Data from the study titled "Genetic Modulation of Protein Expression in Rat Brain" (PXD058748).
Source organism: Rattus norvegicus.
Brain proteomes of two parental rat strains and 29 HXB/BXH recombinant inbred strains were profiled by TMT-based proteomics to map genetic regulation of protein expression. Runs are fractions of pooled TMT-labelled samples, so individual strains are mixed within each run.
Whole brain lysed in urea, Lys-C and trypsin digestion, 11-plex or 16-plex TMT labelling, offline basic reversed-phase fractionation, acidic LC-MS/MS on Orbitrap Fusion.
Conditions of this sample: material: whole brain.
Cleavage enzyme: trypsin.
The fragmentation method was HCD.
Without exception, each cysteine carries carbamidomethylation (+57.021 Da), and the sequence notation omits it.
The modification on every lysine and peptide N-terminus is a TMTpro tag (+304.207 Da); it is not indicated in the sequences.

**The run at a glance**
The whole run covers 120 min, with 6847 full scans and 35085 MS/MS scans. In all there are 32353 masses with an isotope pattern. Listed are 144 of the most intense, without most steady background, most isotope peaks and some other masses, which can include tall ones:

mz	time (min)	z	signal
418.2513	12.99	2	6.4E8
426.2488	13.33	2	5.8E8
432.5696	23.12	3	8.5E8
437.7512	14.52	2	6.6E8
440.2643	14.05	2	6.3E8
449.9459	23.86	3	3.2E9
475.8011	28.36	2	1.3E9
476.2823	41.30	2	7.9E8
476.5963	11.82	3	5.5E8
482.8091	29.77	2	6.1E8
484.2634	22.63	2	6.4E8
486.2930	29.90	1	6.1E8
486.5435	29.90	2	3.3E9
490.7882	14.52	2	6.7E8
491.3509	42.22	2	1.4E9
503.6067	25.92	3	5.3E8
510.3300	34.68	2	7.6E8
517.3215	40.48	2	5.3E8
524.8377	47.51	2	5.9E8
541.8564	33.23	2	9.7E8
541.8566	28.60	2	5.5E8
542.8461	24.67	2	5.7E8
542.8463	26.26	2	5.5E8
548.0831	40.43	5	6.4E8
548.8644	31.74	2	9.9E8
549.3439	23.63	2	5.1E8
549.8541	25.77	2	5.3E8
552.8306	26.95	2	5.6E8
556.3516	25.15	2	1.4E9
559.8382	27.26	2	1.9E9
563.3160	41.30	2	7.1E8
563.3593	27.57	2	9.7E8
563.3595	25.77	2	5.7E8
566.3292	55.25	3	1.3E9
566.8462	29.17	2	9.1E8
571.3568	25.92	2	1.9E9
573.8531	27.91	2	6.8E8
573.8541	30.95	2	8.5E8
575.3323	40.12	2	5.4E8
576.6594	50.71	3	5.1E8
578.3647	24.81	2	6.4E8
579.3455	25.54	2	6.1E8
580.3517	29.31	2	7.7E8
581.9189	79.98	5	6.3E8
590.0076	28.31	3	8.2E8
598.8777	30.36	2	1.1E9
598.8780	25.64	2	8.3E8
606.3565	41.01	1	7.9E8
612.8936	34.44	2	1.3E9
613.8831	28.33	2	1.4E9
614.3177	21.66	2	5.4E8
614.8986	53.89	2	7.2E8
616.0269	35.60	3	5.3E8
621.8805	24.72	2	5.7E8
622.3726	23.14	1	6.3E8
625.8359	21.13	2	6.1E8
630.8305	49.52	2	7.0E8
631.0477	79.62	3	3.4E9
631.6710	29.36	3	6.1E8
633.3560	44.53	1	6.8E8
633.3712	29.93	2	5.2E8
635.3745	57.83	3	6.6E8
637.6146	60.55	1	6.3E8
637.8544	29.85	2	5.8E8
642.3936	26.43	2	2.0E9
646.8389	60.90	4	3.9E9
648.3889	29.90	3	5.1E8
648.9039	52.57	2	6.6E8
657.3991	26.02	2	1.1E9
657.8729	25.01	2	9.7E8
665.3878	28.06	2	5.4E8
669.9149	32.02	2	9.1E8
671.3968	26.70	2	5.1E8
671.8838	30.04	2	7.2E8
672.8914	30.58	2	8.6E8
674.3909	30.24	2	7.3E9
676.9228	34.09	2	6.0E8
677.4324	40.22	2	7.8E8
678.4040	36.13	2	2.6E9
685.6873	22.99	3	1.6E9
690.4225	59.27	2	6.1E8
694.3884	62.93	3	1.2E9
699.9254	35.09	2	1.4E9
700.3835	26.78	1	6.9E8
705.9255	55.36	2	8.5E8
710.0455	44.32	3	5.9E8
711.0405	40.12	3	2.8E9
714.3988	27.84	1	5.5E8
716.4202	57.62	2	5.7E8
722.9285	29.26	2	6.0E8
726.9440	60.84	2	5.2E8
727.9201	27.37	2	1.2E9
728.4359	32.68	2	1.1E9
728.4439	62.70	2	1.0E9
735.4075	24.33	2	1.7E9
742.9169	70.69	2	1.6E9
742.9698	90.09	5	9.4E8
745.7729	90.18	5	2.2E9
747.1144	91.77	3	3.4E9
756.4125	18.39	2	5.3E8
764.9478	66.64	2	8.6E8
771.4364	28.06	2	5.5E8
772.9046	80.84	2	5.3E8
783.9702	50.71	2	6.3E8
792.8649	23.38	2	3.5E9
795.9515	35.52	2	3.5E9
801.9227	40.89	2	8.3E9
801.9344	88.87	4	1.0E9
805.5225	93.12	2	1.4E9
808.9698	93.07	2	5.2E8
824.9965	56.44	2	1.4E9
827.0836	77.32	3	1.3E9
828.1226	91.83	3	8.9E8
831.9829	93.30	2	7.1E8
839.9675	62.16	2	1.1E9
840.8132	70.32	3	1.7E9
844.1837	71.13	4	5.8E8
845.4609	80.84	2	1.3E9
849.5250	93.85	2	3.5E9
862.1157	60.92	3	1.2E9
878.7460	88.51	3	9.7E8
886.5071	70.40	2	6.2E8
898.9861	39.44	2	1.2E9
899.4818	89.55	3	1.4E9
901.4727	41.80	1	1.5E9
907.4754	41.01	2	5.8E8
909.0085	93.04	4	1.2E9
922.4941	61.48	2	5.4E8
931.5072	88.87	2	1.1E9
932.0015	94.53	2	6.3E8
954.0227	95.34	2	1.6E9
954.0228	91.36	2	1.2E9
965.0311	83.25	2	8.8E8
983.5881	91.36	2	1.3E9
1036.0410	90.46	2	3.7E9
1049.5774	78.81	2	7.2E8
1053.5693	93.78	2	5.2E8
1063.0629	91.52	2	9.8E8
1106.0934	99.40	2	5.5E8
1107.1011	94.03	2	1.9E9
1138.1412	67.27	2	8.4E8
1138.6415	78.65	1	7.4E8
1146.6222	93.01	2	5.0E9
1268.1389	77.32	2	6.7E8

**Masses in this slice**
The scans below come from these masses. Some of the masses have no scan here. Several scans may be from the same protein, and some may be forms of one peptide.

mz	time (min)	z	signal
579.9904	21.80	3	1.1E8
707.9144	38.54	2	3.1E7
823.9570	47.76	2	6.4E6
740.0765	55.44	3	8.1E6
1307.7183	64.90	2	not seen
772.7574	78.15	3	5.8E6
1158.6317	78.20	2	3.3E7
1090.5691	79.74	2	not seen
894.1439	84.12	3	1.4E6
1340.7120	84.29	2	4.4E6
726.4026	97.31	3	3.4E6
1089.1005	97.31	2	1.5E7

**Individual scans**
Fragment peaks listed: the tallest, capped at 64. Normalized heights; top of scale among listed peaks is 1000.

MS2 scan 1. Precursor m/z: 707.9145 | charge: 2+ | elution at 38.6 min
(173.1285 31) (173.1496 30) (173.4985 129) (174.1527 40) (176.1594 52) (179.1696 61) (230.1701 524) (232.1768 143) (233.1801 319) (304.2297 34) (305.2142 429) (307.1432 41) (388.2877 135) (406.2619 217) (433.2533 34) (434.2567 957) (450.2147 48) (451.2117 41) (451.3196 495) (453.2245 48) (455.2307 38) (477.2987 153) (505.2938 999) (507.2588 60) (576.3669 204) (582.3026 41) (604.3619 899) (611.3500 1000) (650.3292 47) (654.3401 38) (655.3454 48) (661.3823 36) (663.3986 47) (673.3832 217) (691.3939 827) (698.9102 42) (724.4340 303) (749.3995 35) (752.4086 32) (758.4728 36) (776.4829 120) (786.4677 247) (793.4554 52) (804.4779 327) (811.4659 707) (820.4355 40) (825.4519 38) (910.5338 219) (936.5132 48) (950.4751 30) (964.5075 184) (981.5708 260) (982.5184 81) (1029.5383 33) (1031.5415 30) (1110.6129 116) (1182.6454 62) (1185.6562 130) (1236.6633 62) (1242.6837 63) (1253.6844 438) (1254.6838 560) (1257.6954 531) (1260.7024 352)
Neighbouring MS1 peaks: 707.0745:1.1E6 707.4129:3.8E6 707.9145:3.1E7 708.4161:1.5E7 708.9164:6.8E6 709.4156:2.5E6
Fragment ions: {"451.3196": "y1 +K", "611.3500": "y2 +C", "724.4340": "y3 +I", "811.4659": "y4 +S", "910.5338": "y5 +V", "981.5708": "y6 +A", "434.2567": "b1 +E", "505.2938": "b2 +A", "604.3619": "b3 +V", "691.3939": "b4 +S", "804.4779": "b5 +I", "964.5075": "b6 +C", "793.4554": "y4-H2O", "673.3832": "b4-H2O", "786.4677": "b5-H2O", "406.2619": "a1", "477.2987": "a2", "576.3669": "a3", "663.3986": "a4", "776.4829": "a5", "936.5132": "a6", "698.9102": "p-H2O^2+", "305.2142": "tag ion"}
Top hit: EAVSICK
Confidence: 99%

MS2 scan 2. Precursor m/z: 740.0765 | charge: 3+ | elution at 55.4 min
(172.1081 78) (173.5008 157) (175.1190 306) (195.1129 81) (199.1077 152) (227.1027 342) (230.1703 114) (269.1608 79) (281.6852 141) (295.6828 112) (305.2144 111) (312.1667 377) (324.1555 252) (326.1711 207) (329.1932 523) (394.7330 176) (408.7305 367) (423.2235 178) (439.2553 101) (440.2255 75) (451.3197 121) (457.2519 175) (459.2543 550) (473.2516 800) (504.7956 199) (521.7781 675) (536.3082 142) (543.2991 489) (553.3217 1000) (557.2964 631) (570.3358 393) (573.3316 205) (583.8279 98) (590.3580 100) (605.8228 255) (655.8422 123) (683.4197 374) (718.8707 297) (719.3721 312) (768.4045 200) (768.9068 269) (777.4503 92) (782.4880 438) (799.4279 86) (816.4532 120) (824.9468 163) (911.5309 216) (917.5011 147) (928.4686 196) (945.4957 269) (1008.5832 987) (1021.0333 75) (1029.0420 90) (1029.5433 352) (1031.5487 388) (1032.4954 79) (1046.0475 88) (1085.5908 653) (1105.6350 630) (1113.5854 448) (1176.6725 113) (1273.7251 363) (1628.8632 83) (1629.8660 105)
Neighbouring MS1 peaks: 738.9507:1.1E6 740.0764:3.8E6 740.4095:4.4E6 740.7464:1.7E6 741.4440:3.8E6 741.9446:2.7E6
Fragment ions: {"175.1190": "y1 +R", "329.1932": "y3 +PG", "457.2519": "y4 +Q", "570.3358": "y5 +L", "683.4197": "y6 +L", "782.4880": "y7 +V", "911.5309": "y8 +E", "1008.5832": "y9 +P", "504.7956": "y9^2+", "1105.6350": "y10 +P", "553.3217": "y10^2+", "1176.6725": "y11 +A", "1273.7251": "y12 +P", "1628.8632": "y15 +PEE", "590.3580": "b2 +RE", "295.6828": "b2^2+", "816.4532": "b4 +PE", "408.7305": "b4^2+", "945.4957": "b5 +E", "473.2516": "b5^2+", "521.7781": "b6^2+ +P", "1113.5854": "b7 +A", "557.2964": "b7^2+", "605.8228": "b8^2+ +P", "718.8707": "b10^2+ +PE", "768.4045": "b11^2+ +V", "824.9468": "b12^2+ +L", "312.1667": "y3-NH3", "440.2255": "y4-NH3", "573.3316": "b2-NH3", "799.4279": "b4-NH3", "928.4686": "b5-NH3", "917.5011": "a5", "1085.5908": "a7", "195.1129": "internal PP", "199.1077": "internal EP-CO", "227.1027": "internal EP", "324.1555": "internal PPE", "326.1711": "internal PEV", "423.2235": "internal PPEV", "439.2553": "internal PEVL", "536.3082": "internal PPEVL", "305.2144": "tag ion", "719.3721": "b10^2+ isotope", "768.9068": "b11^2+ isotope", "1629.8660": "y15 isotope"}
Top hit: REPEEPAPPEVLLQPGR
Confidence: 99%

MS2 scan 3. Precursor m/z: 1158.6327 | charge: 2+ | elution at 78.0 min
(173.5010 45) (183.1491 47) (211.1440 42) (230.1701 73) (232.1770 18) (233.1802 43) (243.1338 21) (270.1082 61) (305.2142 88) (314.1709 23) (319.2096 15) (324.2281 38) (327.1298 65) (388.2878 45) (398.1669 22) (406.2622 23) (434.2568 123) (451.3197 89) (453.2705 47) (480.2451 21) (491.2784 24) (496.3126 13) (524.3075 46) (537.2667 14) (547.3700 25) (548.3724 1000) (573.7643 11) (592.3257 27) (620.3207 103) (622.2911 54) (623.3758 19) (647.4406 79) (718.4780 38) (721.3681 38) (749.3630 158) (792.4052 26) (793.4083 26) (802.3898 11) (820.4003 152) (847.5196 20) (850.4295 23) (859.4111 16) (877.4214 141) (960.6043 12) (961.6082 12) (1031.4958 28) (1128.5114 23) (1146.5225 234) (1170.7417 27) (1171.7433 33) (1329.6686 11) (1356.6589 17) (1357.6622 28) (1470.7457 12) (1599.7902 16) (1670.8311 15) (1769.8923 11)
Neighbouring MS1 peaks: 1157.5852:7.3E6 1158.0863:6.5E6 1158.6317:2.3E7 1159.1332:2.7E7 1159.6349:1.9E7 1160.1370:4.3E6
Fragment ions: {"451.3197": "y1 +K", "548.3724": "y2 +P", "647.4406": "y3 +V", "718.4780": "y4 +A", "847.5196": "y5 +E", "960.6043": "y6 +L", "1170.7417": "y8 +PL", "434.2568": "b1 +E", "491.2784": "b2 +G", "620.3207": "b3 +E", "749.3630": "b4 +E", "820.4003": "b5 +A", "877.4214": "b6 +G", "1031.4958": "b8 +PG", "1146.5225": "b9 +D", "1356.6589": "b11 +PL", "802.3898": "b5-H2O", "859.4111": "b6-H2O", "1128.5114": "b9-H2O", "406.2622": "a1", "592.3257": "a3", "721.3681": "a4", "792.4052": "a5", "183.1491": "internal PL-CO", "211.1440": "internal PL", "243.1338": "internal LE", "270.1082": "internal PGD", "314.1709": "internal LEA", "324.2281": "internal PLL", "327.1298": "internal GPGD", "453.2705": "internal PLLE", "480.2451": "internal PGDPL", "524.3075": "internal PLLEA", "623.3758": "internal PLLEAV", "305.2142": "tag ion", "793.4083": "a5 isotope", "961.6082": "y6 isotope", "1171.7433": "y8 isotope", "1357.6622": "b11 isotope"}
Top hit: EGEEAGPGDPLLEAVPK
Confidence: 99%

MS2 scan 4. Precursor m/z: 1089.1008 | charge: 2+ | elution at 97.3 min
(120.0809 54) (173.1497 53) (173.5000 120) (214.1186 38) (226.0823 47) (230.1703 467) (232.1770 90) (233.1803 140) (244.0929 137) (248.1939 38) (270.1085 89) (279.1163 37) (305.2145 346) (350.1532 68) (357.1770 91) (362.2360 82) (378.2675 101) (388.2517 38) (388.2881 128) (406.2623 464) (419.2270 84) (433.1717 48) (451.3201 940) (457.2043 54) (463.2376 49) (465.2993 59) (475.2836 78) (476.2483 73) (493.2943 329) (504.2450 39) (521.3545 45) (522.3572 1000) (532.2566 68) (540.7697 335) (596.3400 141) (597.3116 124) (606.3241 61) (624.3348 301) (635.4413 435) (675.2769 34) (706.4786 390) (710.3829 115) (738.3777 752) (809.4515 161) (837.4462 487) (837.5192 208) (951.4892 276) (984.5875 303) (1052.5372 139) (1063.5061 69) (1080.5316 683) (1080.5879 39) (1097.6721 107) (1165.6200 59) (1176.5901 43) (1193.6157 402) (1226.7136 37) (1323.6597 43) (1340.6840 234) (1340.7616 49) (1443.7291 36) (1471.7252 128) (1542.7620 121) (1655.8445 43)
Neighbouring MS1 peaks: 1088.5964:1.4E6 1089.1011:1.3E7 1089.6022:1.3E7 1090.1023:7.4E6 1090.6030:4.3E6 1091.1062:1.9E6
Fragment ions: {"451.3201": "y1 +K", "522.3572": "y2 +A", "635.4413": "y3 +I", "706.4786": "y4 +A", "837.5192": "y5 +M", "984.5875": "y6 +F", "1097.6721": "y7 +I", "1226.7136": "y8 +E", "1340.7616": "y9 +N", "406.2623": "b1 +T", "493.2943": "b2 +S", "624.3348": "b3 +M", "738.3777": "b4 +N", "837.4462": "b5 +V", "951.4892": "b6 +N", "1080.5316": "b7 +E", "1193.6157": "b8 +I", "1340.6840": "b9 +F", "1471.7252": "b10 +M", "1542.7620": "b11 +A", "1655.8445": "b12 +I", "475.2836": "b2-H2O", "606.3241": "b3-H2O", "1063.5061": "b7-NH3", "1176.5901": "b8-NH3", "1323.6597": "b9-NH3", "378.2675": "a1", "465.2993": "a2", "596.3400": "a3", "710.3829": "a4", "809.4515": "a5", "1052.5372": "a7", "1165.6200": "a8", "1443.7291": "a10", "1080.5879": "p-NH3^2+", "214.1186": "internal NV", "226.0823": "internal NE-H2O", "244.0929": "internal NE", "279.1163": "internal FM", "350.1532": "internal FMA", "357.1770": "internal NEI", "457.2043": "internal NVNE", "463.2376": "internal IFMA", "504.2450": "internal NEIF", "120.0809": "F immonium", "305.2145": "tag ion"}
Top hit: TSMNVNEIFMAIAK
Confidence: 99%

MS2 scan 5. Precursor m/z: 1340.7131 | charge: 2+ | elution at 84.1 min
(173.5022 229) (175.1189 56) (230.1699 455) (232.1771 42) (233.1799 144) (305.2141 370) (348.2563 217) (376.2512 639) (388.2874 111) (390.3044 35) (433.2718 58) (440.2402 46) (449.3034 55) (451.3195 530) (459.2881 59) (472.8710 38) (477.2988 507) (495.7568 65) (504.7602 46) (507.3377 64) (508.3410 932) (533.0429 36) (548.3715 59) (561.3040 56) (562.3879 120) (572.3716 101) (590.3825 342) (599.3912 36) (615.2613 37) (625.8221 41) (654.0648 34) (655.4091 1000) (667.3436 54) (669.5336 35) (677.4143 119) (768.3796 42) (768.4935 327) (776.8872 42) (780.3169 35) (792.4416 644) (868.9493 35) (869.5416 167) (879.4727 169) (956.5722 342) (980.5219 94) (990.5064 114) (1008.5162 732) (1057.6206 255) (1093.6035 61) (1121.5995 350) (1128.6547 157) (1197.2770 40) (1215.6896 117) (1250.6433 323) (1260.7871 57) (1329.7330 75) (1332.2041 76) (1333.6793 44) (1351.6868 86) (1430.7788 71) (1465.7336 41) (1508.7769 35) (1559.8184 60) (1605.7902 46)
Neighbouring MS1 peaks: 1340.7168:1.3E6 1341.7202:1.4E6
Fragment ions: {"451.3195": "y1 +K", "508.3410": "y2 +G", "655.4091": "y3 +F", "768.4935": "y4 +I", "869.5416": "y5 +T", "956.5722": "y6 +S", "1057.6206": "y7 +T", "1128.6547": "y8 +A", "1215.6896": "y9 +S", "1329.7330": "y10 +N", "1430.7788": "y11 +T", "1559.8184": "y12 +E", "376.2512": "b1 +A", "477.2988": "b2 +T", "590.3825": "b3 +L", "677.4143": "b4 +S", "792.4416": "b5 +D", "879.4727": "b6 +S", "1008.5162": "b7 +E", "1121.5995": "b8 +I", "1250.6433": "b9 +E", "1351.6868": "b10 +T", "1465.7336": "b11 +N", "459.2881": "b2-H2O", "572.3716": "b3-H2O", "990.5064": "b7-H2O", "1333.6793": "b10-H2O", "1605.7902": "b13-H2O", "348.2563": "a1", "449.3034": "a2", "562.3879": "a3", "980.5219": "a7", "1093.6035": "a8", "1332.2041": "p-NH3^2+", "305.2141": "tag ion"}
Top hit: ATLSDSEIETNSATSTIFGK
Confidence: 99%

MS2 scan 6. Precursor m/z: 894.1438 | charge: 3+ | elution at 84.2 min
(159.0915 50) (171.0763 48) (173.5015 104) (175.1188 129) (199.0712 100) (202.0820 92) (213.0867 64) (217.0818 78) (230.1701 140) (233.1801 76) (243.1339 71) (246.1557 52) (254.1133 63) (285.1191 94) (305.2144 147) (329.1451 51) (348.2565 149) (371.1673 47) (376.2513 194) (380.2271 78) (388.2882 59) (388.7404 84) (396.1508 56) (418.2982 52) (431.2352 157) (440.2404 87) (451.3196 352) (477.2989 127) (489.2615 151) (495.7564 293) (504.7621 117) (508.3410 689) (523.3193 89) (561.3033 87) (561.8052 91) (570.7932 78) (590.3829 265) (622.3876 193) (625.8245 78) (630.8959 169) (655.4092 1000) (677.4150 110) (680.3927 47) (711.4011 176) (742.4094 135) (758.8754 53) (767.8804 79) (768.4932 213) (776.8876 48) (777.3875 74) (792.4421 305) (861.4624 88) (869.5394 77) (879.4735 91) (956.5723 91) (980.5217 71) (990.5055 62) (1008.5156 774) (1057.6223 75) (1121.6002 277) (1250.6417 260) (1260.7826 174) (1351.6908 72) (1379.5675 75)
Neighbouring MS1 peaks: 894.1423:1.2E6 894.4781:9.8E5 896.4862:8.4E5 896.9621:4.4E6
The same neutral mass as scan 5, at another charge and at about the same time. Recurring here: scan 5's b10, y1, y2, y3, y4, y5, y6 and y7.
Fragment ions: {"451.3196": "y1 +K", "508.3410": "y2 +G", "655.4092": "y3 +F", "768.4932": "y4 +I", "869.5394": "y5 +T", "956.5723": "y6 +S", "1057.6223": "y7 +T", "376.2513": "b1 +A", "477.2989": "b2 +T", "590.3829": "b3 +L", "677.4150": "b4 +S", "792.4421": "b5 +D", "879.4735": "b6 +S", "1008.5156": "b7 +E", "1121.6002": "b8 +I", "1250.6417": "b9 +E", "1351.6908": "b10 +T", "861.4624": "b6-H2O", "990.5055": "b7-H2O", "348.2565": "a1", "980.5217": "a7", "199.0712": "internal SE-H2O", "202.0820": "internal NS", "217.0818": "internal SE", "243.1339": "internal EI", "305.2144": "tag ion"}
Top hit: ATLSDSEIETNSATSTIFGK
Confidence: 99%

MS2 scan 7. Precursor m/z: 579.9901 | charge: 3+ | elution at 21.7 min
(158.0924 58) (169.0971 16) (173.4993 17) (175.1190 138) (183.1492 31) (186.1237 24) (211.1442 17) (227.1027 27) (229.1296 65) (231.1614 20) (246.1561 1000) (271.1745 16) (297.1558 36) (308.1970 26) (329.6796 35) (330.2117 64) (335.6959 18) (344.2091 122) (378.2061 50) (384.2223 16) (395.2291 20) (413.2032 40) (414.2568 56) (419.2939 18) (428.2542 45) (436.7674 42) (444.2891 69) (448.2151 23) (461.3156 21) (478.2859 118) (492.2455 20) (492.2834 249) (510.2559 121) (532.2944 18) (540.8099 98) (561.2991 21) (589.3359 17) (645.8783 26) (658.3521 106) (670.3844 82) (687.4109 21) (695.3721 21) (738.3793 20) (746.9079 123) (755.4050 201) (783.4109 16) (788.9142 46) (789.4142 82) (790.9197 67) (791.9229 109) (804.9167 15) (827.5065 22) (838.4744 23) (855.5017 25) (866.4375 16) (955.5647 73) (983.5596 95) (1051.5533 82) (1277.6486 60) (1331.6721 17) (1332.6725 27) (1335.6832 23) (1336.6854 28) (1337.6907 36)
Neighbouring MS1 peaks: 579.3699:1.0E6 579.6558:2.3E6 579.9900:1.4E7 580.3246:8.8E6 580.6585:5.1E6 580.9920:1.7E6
Fragment ions: {"175.1190": "y1 +R", "246.1561": "y2 +A", "448.2151": "y4 +SD", "561.2991": "y5 +I", "658.3521": "y6 +P", "329.6796": "y6^2+", "755.4050": "y7 +P", "378.2061": "y7^2+", "1051.5533": "y10 +PAQ", "1277.6486": "y12 +PE", "461.3156": "b1 +R", "231.1614": "b1^2+", "687.4109": "b3 +PE", "344.2091": "b3^2+", "855.5017": "b5 +PA", "428.2542": "b5^2+", "983.5596": "b6 +Q", "492.2834": "b6^2+", "540.8099": "b7^2+ +P", "589.3359": "b8^2+ +P", "645.8783": "b9^2+ +I", "746.9079": "b11^2+ +SD", "158.0924": "y1-NH3", "229.1296": "y2-NH3", "738.3793": "y7-NH3", "866.4375": "y8-NH3", "271.1745": "b2-NH3^2+", "670.3844": "b3-NH3", "335.6959": "b3-NH3^2+", "384.2223": "b4-NH3^2+", "838.4744": "b5-NH3", "532.2944": "b7-NH3^2+", "827.5065": "a5", "955.5647": "a6", "169.0971": "internal PA", "183.1492": "internal PI-CO", "211.1442": "internal PI", "227.1027": "internal PE", "297.1558": "internal PAQ", "308.1970": "internal PPI", "395.2291": "internal PPIS", "413.2032": "internal PISD", "510.2559": "internal PPISD"}
Top hit: RPEPAQPPISDAR
Confidence: 99%

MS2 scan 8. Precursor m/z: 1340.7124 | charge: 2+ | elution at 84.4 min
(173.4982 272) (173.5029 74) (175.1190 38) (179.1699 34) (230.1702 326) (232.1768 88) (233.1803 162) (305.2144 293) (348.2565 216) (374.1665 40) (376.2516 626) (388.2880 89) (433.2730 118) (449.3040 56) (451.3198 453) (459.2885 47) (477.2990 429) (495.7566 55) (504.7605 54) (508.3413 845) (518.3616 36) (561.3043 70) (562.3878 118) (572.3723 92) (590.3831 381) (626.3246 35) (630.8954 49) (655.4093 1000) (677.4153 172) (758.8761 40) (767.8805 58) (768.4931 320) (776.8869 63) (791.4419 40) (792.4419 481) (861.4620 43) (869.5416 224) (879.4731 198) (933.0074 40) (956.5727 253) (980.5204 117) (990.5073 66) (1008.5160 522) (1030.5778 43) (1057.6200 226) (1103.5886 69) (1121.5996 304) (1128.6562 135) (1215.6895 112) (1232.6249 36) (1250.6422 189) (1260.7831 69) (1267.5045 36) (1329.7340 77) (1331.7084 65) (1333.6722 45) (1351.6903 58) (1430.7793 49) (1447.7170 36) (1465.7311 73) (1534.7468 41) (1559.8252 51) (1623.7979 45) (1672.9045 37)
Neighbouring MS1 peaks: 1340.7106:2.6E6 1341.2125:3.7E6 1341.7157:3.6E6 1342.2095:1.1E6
Same neutral mass as scan 6, in a different charge state and at about the same time. The peaks in common include that scan's b10, y1, y2, y3, y4, y5, y6 and y7.
Fragment ions: {"451.3198": "y1 +K", "508.3413": "y2 +G", "655.4093": "y3 +F", "768.4931": "y4 +I", "869.5416": "y5 +T", "956.5727": "y6 +S", "1057.6200": "y7 +T", "1128.6562": "y8 +A", "1215.6895": "y9 +S", "1329.7340": "y10 +N", "1430.7793": "y11 +T", "1559.8252": "y12 +E", "1672.9045": "y13 +I", "376.2516": "b1 +A", "477.2990": "b2 +T", "590.3831": "b3 +L", "677.4153": "b4 +S", "792.4419": "b5 +D", "879.4731": "b6 +S", "1008.5160": "b7 +E", "1121.5996": "b8 +I", "1250.6422": "b9 +E", "1351.6903": "b10 +T", "1465.7311": "b11 +N", "1623.7979": "b13 +SA", "459.2885": "b2-H2O", "572.3723": "b3-H2O", "861.4620": "b6-H2O", "990.5073": "b7-H2O", "1103.5886": "b8-H2O", "1232.6249": "b9-H2O", "1333.6722": "b10-H2O", "1447.7170": "b11-H2O", "1534.7468": "b12-H2O", "348.2565": "a1", "449.3040": "a2", "562.3878": "a3", "980.5204": "a7", "1331.7084": "p-H2O^2+", "374.1665": "internal TNSA", "305.2144": "tag ion"}
Top hit: ATLSDSEIETNSATSTIFGK
Confidence: 99%

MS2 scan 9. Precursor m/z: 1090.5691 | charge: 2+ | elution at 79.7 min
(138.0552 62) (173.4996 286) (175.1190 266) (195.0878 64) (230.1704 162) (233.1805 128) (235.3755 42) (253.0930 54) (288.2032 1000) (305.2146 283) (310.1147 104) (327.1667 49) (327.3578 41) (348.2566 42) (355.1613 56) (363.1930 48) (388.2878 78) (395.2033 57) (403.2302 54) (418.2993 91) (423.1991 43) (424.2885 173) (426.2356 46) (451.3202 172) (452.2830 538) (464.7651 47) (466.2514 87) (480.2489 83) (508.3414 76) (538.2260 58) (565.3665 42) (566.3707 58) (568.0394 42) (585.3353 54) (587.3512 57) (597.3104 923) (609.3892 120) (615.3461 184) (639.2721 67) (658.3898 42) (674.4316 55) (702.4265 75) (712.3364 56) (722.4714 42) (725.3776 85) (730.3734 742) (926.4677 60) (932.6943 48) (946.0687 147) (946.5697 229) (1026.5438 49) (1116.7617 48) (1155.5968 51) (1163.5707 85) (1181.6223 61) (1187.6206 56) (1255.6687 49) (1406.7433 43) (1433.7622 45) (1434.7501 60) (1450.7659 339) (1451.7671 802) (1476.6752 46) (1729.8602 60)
Fragment ions: {"175.1190": "y1 +R", "288.2032": "y2 +L", "403.2302": "y3 +D", "597.3104": "y5 +GH", "712.3364": "y6 +D", "926.4677": "y8 +TL", "1181.6223": "y11 +GVV", "1450.7659": "y14 +PTA", "452.2830": "b1 +F", "615.3461": "b2 +Y", "730.3734": "b3 +D", "1155.5968": "b8", "424.2885": "a1", "587.3512": "a2", "195.0878": "internal GH", "253.0930": "internal HD", "310.1147": "internal DGH", "327.1667": "internal PTAG", "423.1991": "internal LDGH", "426.2356": "internal PTAGV", "305.2146": "tag ion"}
Top hit: FYDPTAGVVTLDGHDLR
Confidence: 99%

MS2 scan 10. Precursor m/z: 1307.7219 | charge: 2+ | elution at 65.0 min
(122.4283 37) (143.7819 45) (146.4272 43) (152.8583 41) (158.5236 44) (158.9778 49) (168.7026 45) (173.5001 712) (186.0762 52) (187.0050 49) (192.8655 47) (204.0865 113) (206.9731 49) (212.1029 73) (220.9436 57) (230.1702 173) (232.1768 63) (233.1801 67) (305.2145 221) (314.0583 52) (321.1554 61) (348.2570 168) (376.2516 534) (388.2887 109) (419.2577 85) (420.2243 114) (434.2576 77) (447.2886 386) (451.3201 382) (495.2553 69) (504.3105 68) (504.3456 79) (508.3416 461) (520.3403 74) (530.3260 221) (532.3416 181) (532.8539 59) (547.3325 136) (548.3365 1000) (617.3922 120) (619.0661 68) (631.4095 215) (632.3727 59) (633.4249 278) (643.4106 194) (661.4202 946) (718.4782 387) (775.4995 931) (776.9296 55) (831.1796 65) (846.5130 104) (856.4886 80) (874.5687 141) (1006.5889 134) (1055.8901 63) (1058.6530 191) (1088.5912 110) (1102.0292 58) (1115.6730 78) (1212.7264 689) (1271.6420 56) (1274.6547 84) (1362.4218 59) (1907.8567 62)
Fragment ions: {"451.3201": "y1 +K", "508.3416": "y2 +G", "718.4782": "y4 +PL", "775.4995": "y5 +G", "874.5687": "y6 +V", "1058.6530": "y8 +PS", "1115.6730": "y9 +G", "1212.7264": "y10 +P", "376.2516": "b1 +A", "447.2886": "b2 +A", "548.3365": "b3 +T", "661.4202": "b4 +L", "1088.5912": "b8", "1274.6547": "b10 +GE", "530.3260": "b3-H2O", "643.4106": "b4-H2O", "348.2570": "a1", "520.3403": "a3", "633.4249": "a4", "212.1029": "internal PN", "495.2553": "internal PGPSVG", "305.2145": "tag ion"}
Top hit: AATLPNTDGEQPGPSVGPLGK
Confidence: 99%

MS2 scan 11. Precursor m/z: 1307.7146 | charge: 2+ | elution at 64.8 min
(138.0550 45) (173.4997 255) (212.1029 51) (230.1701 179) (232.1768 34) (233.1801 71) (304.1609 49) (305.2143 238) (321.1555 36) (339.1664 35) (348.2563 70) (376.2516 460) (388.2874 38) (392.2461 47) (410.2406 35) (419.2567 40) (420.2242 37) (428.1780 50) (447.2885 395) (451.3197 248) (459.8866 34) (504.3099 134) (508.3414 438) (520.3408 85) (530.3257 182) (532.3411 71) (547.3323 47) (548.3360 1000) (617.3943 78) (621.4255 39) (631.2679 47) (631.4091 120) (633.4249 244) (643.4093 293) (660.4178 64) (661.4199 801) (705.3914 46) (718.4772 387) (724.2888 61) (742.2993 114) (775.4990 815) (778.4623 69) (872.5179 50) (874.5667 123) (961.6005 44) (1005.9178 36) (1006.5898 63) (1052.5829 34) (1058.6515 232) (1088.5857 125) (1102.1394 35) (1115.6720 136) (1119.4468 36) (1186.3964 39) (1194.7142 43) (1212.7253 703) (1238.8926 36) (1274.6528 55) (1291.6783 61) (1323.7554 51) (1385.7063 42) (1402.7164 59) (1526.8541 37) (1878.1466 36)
Same precursor as scan 10 and at about the same time. Recurring here: scan 10's y1, y2, y4, y5, y6, y8, y9 and y10.
Fragment ions: {"451.3197": "y1 +K", "508.3414": "y2 +G", "621.4255": "y3 +L", "718.4772": "y4 +P", "775.4990": "y5 +G", "874.5667": "y6 +V", "961.6005": "y7 +S", "1058.6515": "y8 +P", "1115.6720": "y9 +G", "1212.7253": "y10 +P", "1526.8541": "y13 +GEQ", "376.2516": "b1 +A", "447.2885": "b2 +A", "548.3360": "b3 +T", "661.4199": "b4 +L", "872.5179": "b6 +PN", "1088.5857": "b8 +TD", "1274.6528": "b10 +GE", "1402.7164": "b11 +Q", "1194.7142": "y10-H2O", "1323.7554": "y11-NH3", "530.3257": "b3-H2O", "643.4093": "b4-H2O", "348.2563": "a1", "520.3408": "a3", "633.4249": "a4", "212.1029": "internal PN", "339.1664": "internal PGPS", "428.1780": "internal PNTD", "305.2143": "tag ion"}
Top hit: AATLPNTDGEQPGPSVGPLGK
Confidence: 99%

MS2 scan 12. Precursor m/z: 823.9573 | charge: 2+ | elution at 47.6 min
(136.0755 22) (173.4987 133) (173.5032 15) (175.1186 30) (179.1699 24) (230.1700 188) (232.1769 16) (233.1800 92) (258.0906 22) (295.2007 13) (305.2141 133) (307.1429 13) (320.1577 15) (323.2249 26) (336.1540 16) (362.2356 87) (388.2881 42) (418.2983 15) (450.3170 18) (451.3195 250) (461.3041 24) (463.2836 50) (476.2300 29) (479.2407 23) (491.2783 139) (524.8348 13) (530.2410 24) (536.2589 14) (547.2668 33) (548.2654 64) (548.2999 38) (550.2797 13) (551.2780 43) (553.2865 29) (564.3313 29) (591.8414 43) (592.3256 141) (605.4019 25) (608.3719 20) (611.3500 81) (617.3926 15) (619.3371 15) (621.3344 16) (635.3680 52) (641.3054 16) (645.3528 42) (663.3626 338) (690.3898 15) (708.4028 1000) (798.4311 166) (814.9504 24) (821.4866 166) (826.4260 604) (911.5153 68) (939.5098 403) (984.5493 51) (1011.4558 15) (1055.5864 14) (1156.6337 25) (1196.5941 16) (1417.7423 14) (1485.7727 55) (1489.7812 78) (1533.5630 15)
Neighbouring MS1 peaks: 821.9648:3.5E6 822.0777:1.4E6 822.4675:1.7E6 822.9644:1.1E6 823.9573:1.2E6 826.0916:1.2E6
Fragment ions: {"451.3195": "y1 +K", "611.3500": "y2 +C", "708.4028": "y3 +P", "821.4866": "y4 +L", "984.5493": "y5 +Y", "1055.5864": "y6 +A", "1156.6337": "y7 +T", "362.2356": "b1 +G", "491.2783": "b2 +E", "592.3256": "b3 +T", "663.3626": "b4 +A", "826.4260": "b5 +Y", "939.5098": "b6 +L", "1196.5941": "b8 +PC", "690.3898": "y3-H2O", "645.3528": "b4-H2O", "463.2836": "a2", "564.3313": "a3", "635.3680": "a4", "798.4311": "a5", "911.5153": "a6", "814.9504": "p-H2O^2+", "258.0906": "internal PC", "336.1540": "internal TAY", "136.0755": "Y immonium", "305.2141": "tag ion"}
Top hit: GETAYLPCK
Confidence: 99%

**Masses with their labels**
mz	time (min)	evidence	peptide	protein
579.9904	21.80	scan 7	RPEPAQPPISDAR	Wasf3
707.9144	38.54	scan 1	EAVSICK	Prkca
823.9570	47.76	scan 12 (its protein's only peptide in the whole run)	GETAYLPCK	Cxadr (rests on one peptide)
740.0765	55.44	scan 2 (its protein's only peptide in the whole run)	REPEEPAPPEVLLQPGR	Dennd11 (rests on one peptide)
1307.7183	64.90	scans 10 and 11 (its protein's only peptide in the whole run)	AATLPNTDGEQPGPSVGPLGK	Nitric oxide synthase-interacting protein (A6JAW5) (rests on one peptide)
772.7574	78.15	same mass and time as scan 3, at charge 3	EGEEAGPGDPLLEAVPK	Cdc37
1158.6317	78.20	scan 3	EGEEAGPGDPLLEAVPK	Cdc37
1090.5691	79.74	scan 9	FYDPTAGVVTLDGHDLR	Abcb8
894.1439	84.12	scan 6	ATLSDSEIETNSATSTIFGK	Madd
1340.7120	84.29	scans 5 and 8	ATLSDSEIETNSATSTIFGK	Madd
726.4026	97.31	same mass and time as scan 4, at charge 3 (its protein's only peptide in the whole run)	TSMNVNEIFMAIAK	Rab5a (rests on one peptide)
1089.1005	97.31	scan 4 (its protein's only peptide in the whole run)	TSMNVNEIFMAIAK	Rab5a (rests on one peptide)